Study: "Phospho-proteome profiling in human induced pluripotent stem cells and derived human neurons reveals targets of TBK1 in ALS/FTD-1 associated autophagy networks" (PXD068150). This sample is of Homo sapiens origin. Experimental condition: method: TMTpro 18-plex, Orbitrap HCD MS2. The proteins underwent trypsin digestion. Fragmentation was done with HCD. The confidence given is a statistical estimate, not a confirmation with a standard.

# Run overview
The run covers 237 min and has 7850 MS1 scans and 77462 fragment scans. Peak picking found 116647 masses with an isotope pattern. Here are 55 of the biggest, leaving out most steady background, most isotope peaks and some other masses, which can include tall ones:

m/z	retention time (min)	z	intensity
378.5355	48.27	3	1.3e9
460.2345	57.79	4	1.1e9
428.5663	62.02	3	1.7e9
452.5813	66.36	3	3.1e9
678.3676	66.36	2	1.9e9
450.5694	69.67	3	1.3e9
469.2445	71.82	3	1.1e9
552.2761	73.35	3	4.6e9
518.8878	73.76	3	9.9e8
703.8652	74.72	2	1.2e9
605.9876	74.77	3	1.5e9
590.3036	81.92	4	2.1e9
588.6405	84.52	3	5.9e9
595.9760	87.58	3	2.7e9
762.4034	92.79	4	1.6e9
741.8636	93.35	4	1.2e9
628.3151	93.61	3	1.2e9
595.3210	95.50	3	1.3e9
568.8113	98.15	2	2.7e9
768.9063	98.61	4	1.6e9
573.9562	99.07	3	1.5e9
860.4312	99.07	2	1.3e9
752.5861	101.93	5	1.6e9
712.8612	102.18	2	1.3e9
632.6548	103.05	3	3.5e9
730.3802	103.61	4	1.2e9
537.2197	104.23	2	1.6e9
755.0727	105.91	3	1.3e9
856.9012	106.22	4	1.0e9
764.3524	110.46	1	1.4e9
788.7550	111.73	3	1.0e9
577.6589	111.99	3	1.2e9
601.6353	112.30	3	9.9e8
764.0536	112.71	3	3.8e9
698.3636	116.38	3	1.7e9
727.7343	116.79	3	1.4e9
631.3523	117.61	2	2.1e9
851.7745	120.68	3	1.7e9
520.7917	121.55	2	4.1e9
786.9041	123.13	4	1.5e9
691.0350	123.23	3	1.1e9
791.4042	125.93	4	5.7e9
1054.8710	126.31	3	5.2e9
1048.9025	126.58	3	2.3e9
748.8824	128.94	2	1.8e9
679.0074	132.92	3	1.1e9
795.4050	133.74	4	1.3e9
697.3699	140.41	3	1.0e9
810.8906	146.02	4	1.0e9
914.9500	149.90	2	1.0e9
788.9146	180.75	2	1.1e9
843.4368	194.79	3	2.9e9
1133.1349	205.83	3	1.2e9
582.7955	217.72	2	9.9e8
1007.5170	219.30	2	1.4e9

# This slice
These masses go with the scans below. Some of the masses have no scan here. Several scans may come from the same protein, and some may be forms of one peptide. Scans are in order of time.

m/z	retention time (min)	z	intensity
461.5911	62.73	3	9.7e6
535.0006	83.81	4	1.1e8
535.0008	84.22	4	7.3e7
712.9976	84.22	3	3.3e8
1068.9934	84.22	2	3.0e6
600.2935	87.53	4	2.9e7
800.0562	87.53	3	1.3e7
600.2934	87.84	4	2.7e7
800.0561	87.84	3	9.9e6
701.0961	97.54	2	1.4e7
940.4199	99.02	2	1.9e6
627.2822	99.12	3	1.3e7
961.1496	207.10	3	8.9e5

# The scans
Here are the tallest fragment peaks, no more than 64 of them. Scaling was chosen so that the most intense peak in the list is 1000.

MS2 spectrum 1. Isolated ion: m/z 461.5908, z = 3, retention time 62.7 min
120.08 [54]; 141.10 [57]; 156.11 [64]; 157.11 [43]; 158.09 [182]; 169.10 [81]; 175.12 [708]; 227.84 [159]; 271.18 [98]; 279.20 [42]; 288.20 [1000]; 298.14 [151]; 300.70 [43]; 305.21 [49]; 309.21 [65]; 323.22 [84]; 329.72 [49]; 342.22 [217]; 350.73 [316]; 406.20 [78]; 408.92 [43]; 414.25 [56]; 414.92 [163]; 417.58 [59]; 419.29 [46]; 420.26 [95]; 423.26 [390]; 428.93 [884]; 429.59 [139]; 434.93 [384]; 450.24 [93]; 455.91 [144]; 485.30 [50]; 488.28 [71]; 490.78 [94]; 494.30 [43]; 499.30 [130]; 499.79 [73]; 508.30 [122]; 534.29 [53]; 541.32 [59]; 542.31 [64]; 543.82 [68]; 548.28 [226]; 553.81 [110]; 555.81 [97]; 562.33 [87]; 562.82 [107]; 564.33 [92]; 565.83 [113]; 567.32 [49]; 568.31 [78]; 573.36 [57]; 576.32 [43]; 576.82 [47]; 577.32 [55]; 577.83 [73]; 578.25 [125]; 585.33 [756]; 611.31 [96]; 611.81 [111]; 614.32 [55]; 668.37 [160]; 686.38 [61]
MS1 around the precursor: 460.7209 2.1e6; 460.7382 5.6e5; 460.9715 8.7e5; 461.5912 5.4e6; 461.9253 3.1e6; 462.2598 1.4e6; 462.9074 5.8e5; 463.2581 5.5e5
Fragment annotation:
ion	m/z
y2	288.20
prec-H3PO4 3+	428.93
y5	585.33
y1	175.12
b3-H3PO4 2+	350.73
b6 2+	548.28
y1-NH3	158.09
y6-H3PO4	668.37
internal PAE	298.14
prec-NH3 3+	455.91
b6-H3PO4 2+	499.30
y2-NH3	271.18
internal PA	169.10
y5-NH3	568.31
y4	488.28
b2 2+	309.21
internal PA-CO	141.10
y5-H2O	567.32
tag ion	305.21
y1-H2O	157.11
b2-NH3 2+	300.70
Interpretation: (tmtpro)-RRT(ph)PAEIR, 99%
From: DnaJ homolog subfamily C member 11 (DNAJC11, Q9NVH1)

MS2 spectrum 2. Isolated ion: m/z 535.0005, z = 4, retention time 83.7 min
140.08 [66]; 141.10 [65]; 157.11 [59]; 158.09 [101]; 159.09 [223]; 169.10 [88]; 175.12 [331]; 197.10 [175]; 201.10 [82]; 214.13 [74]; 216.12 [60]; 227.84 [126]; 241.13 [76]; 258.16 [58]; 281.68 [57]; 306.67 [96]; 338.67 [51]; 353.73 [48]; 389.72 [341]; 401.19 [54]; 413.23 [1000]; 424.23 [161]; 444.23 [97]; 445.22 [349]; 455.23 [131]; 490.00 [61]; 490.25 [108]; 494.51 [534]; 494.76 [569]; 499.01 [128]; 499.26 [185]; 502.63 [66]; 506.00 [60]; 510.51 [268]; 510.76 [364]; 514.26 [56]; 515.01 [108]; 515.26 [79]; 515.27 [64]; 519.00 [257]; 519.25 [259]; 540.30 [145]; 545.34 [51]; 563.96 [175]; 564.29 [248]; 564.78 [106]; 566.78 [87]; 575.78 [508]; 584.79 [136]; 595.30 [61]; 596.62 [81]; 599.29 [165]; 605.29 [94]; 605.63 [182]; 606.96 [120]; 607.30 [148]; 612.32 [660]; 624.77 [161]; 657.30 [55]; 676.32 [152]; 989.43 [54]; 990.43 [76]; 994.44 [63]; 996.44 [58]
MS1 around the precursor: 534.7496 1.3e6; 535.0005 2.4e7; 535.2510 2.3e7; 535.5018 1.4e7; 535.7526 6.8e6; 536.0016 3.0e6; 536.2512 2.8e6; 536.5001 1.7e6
Fragment annotation:
ion	m/z
y7-CH4SO 2+	413.23
y5-CH4SO	612.32
b8-H3PO4 2+	575.78
prec-H3PO4 4+ isotope	510.76
y7 2+	445.22
b4 2+	389.72
y1	175.12
prec-H3PO4 4+	510.51
prec-CH4SO 4+ isotope	519.25
prec-CH4SO 4+	519.00
immonium W	159.09
b5-H3PO4 2+	424.23
b8 2+	624.77
y5	676.32
y1-NH3	158.09
y3-CH4SO	444.23
y5-CH4SO 2+	306.67
y4-CH4SO	515.27
y1-H2O	157.11
y2-CH4SO	258.16
b2 2+	281.68
y5 2+	338.67
b2-NH3	545.34
Interpretation: (tmtpro)-TRTDS(ph)TSDGRPAWM(ox)R, 80%
From: Cytoplasmic dynein 1 heavy chain 1 (DYNC1H1, Q14204), if the peptide is right

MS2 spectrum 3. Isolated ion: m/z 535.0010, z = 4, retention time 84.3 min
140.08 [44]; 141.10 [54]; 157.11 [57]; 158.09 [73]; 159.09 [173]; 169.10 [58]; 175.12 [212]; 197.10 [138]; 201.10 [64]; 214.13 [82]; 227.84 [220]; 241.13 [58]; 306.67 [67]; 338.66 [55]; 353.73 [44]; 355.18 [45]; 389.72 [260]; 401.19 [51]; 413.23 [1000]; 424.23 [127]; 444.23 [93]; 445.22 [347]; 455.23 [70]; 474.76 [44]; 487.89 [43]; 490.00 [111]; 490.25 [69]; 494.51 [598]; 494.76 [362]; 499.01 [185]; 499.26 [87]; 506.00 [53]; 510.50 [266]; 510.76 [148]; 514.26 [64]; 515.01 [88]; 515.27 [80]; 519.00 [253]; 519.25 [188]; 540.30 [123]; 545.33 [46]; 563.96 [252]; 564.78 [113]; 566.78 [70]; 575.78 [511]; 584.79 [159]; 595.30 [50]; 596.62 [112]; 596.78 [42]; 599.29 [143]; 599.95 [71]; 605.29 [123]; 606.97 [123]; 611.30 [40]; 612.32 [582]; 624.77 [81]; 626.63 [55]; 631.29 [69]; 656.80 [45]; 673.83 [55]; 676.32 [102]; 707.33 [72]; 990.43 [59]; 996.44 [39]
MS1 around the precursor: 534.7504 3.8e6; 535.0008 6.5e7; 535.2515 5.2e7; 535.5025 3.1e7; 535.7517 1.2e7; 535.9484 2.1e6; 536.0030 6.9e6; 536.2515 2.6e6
Fragment annotation:
ion	m/z
y7-CH4SO 2+	413.23
y5-CH4SO	612.32
b8-H3PO4 2+	575.78
y7 2+	445.22
prec-H3PO4 4+	510.50
b4 2+	389.72
prec-CH4SO 4+	519.00
y1	175.12
prec-CH4SO 4+ isotope	519.25
immonium W	159.09
prec-H3PO4 4+ isotope	510.76
b5-H3PO4 2+	424.23
y10-CH4SO 2+	564.78
y5	676.32
y3-CH4SO	444.23
b8 2+	624.77
y4-CH4SO	515.27
y1-NH3	158.09
y11-H3PO4 2+	631.29
y5-CH4SO 2+	306.67
y1-H2O	157.11
y5 2+	338.66
b2-NH3	545.33
internal PAW	355.18
b6-H3PO4 2+	474.76
b10 3+	487.89
y10 2+	596.78
Interpretation: (tmtpro)-TRTDS(ph)TSDGRPAWM(ox)R, 90%
From: Cytoplasmic dynein 1 heavy chain 1 (DYNC1H1, Q14204)

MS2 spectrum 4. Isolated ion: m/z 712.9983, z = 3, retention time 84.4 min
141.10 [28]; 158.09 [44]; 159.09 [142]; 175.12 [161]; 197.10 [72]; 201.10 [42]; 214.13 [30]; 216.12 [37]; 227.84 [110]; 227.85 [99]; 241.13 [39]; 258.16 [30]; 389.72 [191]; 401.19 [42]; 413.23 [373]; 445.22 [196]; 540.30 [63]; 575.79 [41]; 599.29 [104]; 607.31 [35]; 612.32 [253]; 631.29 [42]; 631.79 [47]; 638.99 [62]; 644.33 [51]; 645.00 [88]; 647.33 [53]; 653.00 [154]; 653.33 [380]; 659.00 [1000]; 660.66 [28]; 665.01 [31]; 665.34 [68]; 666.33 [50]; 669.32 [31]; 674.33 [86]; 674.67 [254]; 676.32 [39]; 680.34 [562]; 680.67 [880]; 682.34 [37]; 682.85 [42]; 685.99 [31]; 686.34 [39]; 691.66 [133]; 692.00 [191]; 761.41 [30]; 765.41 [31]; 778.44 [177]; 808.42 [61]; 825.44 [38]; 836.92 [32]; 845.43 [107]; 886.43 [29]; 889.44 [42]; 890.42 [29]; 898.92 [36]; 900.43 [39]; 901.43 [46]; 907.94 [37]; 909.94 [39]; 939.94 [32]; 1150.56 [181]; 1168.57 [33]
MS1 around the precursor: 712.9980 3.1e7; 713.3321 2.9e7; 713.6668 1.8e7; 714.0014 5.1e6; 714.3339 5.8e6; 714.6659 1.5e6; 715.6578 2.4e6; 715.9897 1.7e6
The same neutral mass as scan 3, in a different charge state and at about the same time. Recurring here: scan 3's b4 2+, y1, y5 and y7 2+.
Fragment annotation:
ion	m/z
prec-H3PO4 3+ isotope	680.67
prec-H3PO4 3+	680.34
y7-CH4SO 2+	413.23
y5-CH4SO	612.32
y7 2+	445.22
b4 2+	389.72
prec-CH4SO 3+ isotope	692.00
b8-H3PO4	1150.56
b4	778.44
y1	175.12
immonium W	159.09
prec-CH4SO 3+	691.66
y11-H3PO4 2+ isotope	631.79
y1-NH3	158.09
y7	889.44
y11-H3PO4 2+	631.29
b10-H3PO4 2+ isotope	682.85
b8-H3PO4 2+	575.79
y5	676.32
y7-CH4SO	825.44
b10-H3PO4 2+	682.34
b4-NH3	761.41
y2-CH4SO	258.16
Interpretation: (tmtpro)-TRTDS(ph)TSDGRPAWM(ox)R, 55%; (tmtpro)-TRTDSTS(ph)DGRPAWM(ox)R, 20%; (tmtpro)-TRTDST(ph)SDGRPAWM(ox)R, 15%
From: Cytoplasmic dynein 1 heavy chain 1 (DYNC1H1, Q14204)

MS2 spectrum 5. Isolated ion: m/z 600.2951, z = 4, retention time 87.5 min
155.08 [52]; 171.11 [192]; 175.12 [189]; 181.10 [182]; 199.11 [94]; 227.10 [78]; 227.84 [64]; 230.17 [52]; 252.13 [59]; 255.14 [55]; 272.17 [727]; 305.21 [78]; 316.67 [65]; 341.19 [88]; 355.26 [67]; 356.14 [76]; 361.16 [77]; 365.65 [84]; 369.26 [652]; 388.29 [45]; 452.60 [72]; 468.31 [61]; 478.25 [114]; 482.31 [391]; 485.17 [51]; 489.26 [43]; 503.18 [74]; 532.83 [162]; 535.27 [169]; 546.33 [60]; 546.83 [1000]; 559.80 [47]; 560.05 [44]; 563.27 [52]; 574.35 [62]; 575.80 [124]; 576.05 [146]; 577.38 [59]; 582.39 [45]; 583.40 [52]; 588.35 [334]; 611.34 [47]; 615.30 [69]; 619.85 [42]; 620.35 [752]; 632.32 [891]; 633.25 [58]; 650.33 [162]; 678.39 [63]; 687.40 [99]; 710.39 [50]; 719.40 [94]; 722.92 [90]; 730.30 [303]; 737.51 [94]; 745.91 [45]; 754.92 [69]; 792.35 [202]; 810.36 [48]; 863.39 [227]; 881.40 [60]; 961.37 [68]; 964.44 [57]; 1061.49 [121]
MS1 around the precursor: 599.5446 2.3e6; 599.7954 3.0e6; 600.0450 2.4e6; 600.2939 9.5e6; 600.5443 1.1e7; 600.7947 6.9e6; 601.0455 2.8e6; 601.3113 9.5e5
Fragment annotation:
ion	m/z
b4 2+	546.83
y6-H3PO4	632.32
b5 2+	620.35
y2	272.17
b1 2+	369.26
b3 2+	482.31
y6	730.30
y8-H3PO4	863.39
y7-H3PO4	792.35
internal PT-CO	171.11
y1	175.12
internal PT-H2O	181.10
y5-H3PO4	535.27
prec-H3PO4 4+ isotope	576.05
prec-H3PO4 4+	575.80
y10-H3PO4	1061.49
y4-H3PO4	478.25
b7 2+	719.40
internal PT	199.11
b1	737.51
y3-H3PO4	341.19
y6 2+	365.65
internal PE	227.10
tag ion	305.21
internal PEE	356.14
internal PEEM(ox)	503.18
b8 2+	754.92
y8	961.37
y6-H3PO4 2+	316.67
y5	633.25
y9-H3PO4	964.44
y2-NH3	255.14
internal PG	155.08
b7-H2O 2+	710.39
b5-H2O 2+	611.34
b8-H2O 2+	745.91
Interpretation: (tmtpro)-K(tmtpro)PEEM(ox)PTAC(cam)PGHS(ph)PR, 99%
From: SWI/SNF-related matrix-associated actin-dependent regulator of chromatin subfamily A-like protein 1 (SMARCAL1, Q9NZC9)

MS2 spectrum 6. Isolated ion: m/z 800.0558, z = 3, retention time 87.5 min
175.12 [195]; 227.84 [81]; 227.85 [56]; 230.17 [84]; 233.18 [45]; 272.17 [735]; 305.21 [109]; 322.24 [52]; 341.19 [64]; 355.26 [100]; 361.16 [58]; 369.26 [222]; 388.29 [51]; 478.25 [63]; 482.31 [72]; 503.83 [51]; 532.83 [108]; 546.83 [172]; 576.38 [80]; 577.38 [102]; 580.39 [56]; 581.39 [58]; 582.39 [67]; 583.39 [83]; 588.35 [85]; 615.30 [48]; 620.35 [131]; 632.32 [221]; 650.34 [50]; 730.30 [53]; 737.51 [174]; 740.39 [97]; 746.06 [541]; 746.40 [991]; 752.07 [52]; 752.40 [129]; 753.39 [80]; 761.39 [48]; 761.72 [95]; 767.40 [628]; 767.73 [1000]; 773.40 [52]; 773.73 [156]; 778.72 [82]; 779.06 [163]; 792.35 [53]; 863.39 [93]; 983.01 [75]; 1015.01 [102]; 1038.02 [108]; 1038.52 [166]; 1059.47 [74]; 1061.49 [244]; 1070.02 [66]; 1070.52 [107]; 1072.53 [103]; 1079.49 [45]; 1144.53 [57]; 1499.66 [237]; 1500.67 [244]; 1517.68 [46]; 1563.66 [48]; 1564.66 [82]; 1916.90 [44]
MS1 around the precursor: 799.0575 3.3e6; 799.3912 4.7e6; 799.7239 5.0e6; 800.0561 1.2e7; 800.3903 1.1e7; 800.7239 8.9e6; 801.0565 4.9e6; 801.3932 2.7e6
The same neutral mass as scan 5, at another charge and at about the same time. The peaks in common include that scan's b1, b1 2+, b3 2+, b4 2+, b5 2+, y1, y2 and y6.
Fragment annotation:
ion	m/z
prec-H3PO4 3+ isotope	767.73
b8-NH3 2+	746.40
y2	272.17
prec-H3PO4 3+	767.40
y10-H3PO4	1061.49
b1 2+	369.26
y6-H3PO4	632.32
y1	175.12
b1	737.51
b4 2+	546.83
prec-CH4SO 3+ isotope	779.06
b5 2+	620.35
tag ion	305.21
b13-H3PO4 2+	1015.01
y8-H3PO4	863.39
prec-CH4SO 3+	778.72
y14-H3PO4 isotope	1564.66
b3 2+	482.31
y3-H3PO4	341.19
y4-H3PO4	478.25
y7-H3PO4	792.35
y6	730.30
y14-H3PO4	1563.66
Interpretation: (tmtpro)-K(tmtpro)PEEM(ox)PTAC(cam)PGHS(ph)PR, 99%
From: SWI/SNF-related matrix-associated actin-dependent regulator of chromatin subfamily A-like protein 1 (SMARCAL1, Q9NZC9)

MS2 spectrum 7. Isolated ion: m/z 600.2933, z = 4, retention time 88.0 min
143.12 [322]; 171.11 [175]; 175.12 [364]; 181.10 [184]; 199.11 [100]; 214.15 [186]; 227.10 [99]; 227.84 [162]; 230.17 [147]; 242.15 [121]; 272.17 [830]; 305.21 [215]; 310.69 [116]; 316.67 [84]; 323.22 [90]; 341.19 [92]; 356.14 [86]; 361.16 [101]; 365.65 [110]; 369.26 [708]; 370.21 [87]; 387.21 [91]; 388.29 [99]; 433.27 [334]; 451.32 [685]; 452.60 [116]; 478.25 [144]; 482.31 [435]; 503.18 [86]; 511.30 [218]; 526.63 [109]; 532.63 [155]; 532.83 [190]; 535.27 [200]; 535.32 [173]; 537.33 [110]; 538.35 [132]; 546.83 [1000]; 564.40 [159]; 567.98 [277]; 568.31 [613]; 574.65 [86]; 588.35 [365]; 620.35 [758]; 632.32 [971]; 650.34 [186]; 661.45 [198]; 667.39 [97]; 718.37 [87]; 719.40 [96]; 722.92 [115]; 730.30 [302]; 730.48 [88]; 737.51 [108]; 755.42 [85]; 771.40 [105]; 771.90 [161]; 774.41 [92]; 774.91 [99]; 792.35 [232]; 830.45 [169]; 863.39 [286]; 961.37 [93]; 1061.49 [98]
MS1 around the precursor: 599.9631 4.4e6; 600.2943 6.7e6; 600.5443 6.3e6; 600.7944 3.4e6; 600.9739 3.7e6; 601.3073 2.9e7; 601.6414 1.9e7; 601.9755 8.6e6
The same neutral mass as scan 6, at another charge. Shared peaks include scan 6's b1, b1 2+, b3 2+, b4 2+, b5 2+, y1, y2 and y6.
Fragment annotation:
ion	m/z
b4 2+	546.83
y6-H3PO4	632.32
y2	272.17
b5 2+	620.35
b1 2+	369.26
b3 2+	482.31
y1	175.12
y6	730.30
y8-H3PO4	863.39
y7-H3PO4	792.35
tag ion	305.21
y5-H3PO4	535.27
internal PT-H2O	181.10
internal PT-CO	171.11
y4-H3PO4	478.25
y6 2+	365.65
b1	737.51
internal PT	199.11
internal PE	227.10
y10-H3PO4	1061.49
b7 2+	719.40
y8	961.37
y3-H3PO4	341.19
internal PEEM(ox)	503.18
internal PEE	356.14
y6-H3PO4 2+	316.67
Interpretation: (tmtpro)-K(tmtpro)PEEM(ox)PTAC(cam)PGHS(ph)PR, 99%
From: SWI/SNF-related matrix-associated actin-dependent regulator of chromatin subfamily A-like protein 1 (SMARCAL1, Q9NZC9)

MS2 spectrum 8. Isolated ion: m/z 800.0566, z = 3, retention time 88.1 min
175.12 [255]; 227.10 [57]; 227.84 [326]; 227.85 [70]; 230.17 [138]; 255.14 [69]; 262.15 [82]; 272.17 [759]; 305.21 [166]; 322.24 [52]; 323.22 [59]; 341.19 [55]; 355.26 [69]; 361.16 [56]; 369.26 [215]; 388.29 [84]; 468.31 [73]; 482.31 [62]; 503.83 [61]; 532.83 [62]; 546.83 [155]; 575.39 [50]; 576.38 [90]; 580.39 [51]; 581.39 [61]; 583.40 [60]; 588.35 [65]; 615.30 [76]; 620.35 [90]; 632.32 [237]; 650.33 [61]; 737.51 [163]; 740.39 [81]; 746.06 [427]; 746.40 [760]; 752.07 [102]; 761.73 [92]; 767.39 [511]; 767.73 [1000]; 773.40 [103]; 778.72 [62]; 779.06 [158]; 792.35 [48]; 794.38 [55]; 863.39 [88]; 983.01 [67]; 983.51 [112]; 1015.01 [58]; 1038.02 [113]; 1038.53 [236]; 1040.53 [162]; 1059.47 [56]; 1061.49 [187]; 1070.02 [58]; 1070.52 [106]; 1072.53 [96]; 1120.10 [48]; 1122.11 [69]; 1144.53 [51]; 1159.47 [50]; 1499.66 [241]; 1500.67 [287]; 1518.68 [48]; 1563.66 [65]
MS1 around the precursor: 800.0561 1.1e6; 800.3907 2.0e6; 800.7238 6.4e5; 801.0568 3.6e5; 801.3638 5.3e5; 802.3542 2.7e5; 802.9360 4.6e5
The same precursor as scan 6. Shared peaks include scan 6's b1, b1 2+, b3 2+, b4 2+, b5 2+, y1 and y2.
Fragment annotation:
ion	m/z
prec-H3PO4 3+ isotope	767.73
b8-NH3 2+	746.40
y2	272.17
prec-H3PO4 3+	767.39
y1	175.12
y6-H3PO4	632.32
b1 2+	369.26
y10-H3PO4	1061.49
tag ion	305.21
b1	737.51
prec-CH4SO 3+ isotope	779.06
b4 2+	546.83
b5 2+	620.35
y8-H3PO4	863.39
y2-NH3	255.14
y14-H3PO4	1563.66
b3 2+	482.31
prec-CH4SO 3+	778.72
b13-H3PO4 2+	1015.01
internal PE	227.10
y3-H3PO4	341.19
prec-NH3 3+	794.38
y10	1159.47
y7-H3PO4	792.35
Interpretation: (tmtpro)-K(tmtpro)PEEM(ox)PTAC(cam)PGHS(ph)PR, 99%
From: SWI/SNF-related matrix-associated actin-dependent regulator of chromatin subfamily A-like protein 1 (SMARCAL1, Q9NZC9)

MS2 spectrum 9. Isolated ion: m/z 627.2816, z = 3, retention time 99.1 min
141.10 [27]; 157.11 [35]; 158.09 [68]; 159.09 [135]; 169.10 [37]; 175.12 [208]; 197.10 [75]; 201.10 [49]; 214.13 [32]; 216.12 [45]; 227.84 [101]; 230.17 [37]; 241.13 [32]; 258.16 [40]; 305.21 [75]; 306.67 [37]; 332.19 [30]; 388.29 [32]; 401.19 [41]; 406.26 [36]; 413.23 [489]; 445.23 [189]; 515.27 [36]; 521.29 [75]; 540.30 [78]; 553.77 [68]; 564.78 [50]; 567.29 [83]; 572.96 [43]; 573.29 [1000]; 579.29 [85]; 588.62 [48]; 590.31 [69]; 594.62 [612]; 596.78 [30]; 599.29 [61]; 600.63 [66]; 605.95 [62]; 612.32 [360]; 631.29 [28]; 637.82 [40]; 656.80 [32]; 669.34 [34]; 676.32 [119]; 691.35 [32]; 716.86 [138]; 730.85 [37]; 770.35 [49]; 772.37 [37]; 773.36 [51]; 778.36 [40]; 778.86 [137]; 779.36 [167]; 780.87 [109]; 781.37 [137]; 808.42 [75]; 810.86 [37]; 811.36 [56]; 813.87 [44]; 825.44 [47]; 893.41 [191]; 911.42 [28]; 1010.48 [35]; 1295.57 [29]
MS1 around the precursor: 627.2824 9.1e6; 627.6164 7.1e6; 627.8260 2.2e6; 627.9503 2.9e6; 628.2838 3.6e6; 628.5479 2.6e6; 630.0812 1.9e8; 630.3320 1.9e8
Relative to scan 3, the neutral mass is about 257.15 Da lighter. Shared peaks include that scan's y1, y5, y7 2+ and y10 2+.
Fragment annotation:
ion	m/z
prec-H3PO4 3+	594.62
y7-CH4SO 2+	413.23
y5-CH4SO	612.32
y1	175.12
b6-H3PO4	893.41
y7 2+	445.23
immonium W	159.09
y5	676.32
b2	521.29
tag ion	305.21
b3-H3PO4	590.31
b8-H3PO4 2+	553.77
y1-NH3	158.09
prec-CH4SO 3+	605.95
y10-CH4SO 2+	564.78
y7-CH4SO	825.44
y2-CH4SO	258.16
b10-H3PO4 2+	637.82
b11-H3PO4 2+	730.85
y4-CH4SO	515.27
b1	406.26
y1-H2O	157.11
b4-H3PO4	691.35
y10 2+	596.78
y11-H3PO4 2+	631.29
Interpretation: (tmtpro)-TDS(ph)TSDGRPAWM(ox)R, 95%
From: Cytoplasmic dynein 1 heavy chain 1 (DYNC1H1, Q14204)

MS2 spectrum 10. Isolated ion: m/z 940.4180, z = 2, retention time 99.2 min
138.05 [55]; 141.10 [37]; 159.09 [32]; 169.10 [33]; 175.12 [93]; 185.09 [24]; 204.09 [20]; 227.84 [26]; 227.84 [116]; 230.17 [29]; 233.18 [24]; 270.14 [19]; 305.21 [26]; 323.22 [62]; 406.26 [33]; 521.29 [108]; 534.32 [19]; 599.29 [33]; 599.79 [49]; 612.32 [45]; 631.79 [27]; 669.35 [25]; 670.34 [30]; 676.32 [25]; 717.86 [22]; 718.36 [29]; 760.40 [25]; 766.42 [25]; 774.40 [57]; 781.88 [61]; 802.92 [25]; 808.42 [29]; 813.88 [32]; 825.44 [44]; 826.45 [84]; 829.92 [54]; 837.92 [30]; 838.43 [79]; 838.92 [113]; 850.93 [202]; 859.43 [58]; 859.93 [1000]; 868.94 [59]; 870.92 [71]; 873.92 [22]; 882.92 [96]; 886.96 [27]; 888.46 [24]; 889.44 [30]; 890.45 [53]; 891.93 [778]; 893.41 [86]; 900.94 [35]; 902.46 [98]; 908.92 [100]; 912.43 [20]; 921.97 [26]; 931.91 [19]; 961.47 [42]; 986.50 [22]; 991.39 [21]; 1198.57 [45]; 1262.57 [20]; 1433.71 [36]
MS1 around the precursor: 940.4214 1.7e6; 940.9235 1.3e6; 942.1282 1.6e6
Fragment annotation:
ion	m/z
b2	521.29
y1	175.12
b6-H3PO4	893.41
y5-CH4SO	612.32
y7-CH4SO	825.44
b1	406.26
immonium W	159.09
y7	889.44
tag ion	305.21
y5	676.32
b6	991.39
Interpretation: (tmtpro)-TDS(ph)TSDGRPAWM(ox)R, 35%; (tmtpro)-TDSTS(ph)DGRPAWM(ox)R, 35%; (tmtpro)-TDST(ph)SDGRPAWM(ox)R, 15%
From: Cytoplasmic dynein 1 heavy chain 1 (DYNC1H1, Q14204)

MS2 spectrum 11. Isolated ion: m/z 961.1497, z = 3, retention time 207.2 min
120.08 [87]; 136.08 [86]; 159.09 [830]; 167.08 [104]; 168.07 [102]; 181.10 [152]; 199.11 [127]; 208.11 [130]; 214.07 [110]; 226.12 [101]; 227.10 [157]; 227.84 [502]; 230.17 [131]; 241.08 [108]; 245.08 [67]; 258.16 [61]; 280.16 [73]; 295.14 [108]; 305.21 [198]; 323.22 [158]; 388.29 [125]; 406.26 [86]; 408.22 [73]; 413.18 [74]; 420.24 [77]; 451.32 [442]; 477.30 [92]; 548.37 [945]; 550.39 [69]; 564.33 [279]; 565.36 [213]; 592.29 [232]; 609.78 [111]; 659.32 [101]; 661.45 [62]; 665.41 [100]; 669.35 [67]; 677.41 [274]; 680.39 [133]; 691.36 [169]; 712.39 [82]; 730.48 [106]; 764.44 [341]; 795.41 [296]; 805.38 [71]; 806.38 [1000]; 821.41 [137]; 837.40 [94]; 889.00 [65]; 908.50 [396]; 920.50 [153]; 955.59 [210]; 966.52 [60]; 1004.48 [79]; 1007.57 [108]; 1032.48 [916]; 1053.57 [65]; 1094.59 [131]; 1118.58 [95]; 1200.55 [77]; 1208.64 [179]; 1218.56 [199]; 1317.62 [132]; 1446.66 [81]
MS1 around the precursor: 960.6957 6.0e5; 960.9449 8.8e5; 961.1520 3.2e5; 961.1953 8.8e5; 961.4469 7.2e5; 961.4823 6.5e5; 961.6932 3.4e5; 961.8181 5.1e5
Fragment annotation:
ion	m/z
b5	806.38
b7	1032.48
immonium W	159.09
y1	451.32
y5	908.50
y4	795.41
b3	592.29
y2	565.36
b8	1218.56
tag ion	305.21
y8	1208.64
b4	691.36
internal PE	227.10
y3	680.39
b9	1317.62
y7	1094.59
internal PE-CO	199.11
y6	1007.57
b10	1446.66
a7	1004.48
b8-H2O	1200.55
b1	420.24
internal PEW	413.18
Interpretation: (tmtpro)-DGDVDPEWVENLNSVLDDNK(tmtpro), 99%
From: Cytoplasmic dynein 1 heavy chain 1 (DYNC1H1, Q14204)

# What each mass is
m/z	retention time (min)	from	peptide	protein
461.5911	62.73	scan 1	(tmtpro)-RRT(ph)PAEIR	DNAJC11
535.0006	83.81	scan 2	(tmtpro)-TRTDS(ph)TSDGRPAWM(ox)R (uncertain)	DYNC1H1, if the peptide is right
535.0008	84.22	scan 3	(tmtpro)-TRTDS(ph)TSDGRPAWM(ox)R	DYNC1H1
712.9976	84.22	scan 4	(tmtpro)-TRTDS(ph)TSDGRPAWM(ox)R (site uncertain)	DYNC1H1
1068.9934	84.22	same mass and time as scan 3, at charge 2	(tmtpro)-TRTDS(ph)TSDGRPAWM(ox)R	DYNC1H1
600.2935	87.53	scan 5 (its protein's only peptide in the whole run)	(tmtpro)-K(tmtpro)PEEM(ox)PTAC(cam)PGHS(ph)PR	SMARCAL1 (rests on one peptide)
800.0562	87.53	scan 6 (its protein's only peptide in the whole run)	(tmtpro)-K(tmtpro)PEEM(ox)PTAC(cam)PGHS(ph)PR	SMARCAL1 (rests on one peptide)
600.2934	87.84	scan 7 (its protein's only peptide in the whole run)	(tmtpro)-K(tmtpro)PEEM(ox)PTAC(cam)PGHS(ph)PR	SMARCAL1 (rests on one peptide)
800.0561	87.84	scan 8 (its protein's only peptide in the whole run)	(tmtpro)-K(tmtpro)PEEM(ox)PTAC(cam)PGHS(ph)PR	SMARCAL1 (rests on one peptide)
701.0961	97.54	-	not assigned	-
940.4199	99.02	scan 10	(tmtpro)-TDS(ph)TSDGRPAWM(ox)R (site uncertain)	DYNC1H1
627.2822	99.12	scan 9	(tmtpro)-TDS(ph)TSDGRPAWM(ox)R	DYNC1H1
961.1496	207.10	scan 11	(tmtpro)-DGDVDPEWVENLNSVLDDNK(tmtpro)	DYNC1H1

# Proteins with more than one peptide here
- Scans 3, 4, 9, 10 and 11: 3 peptides of Cytoplasmic dynein 1 heavy chain 1 (DYNC1H1, Q14204). These scans cover residues 2304-2323 and 4364-4378 of its 4646 residues. Scan 2 may belong here too.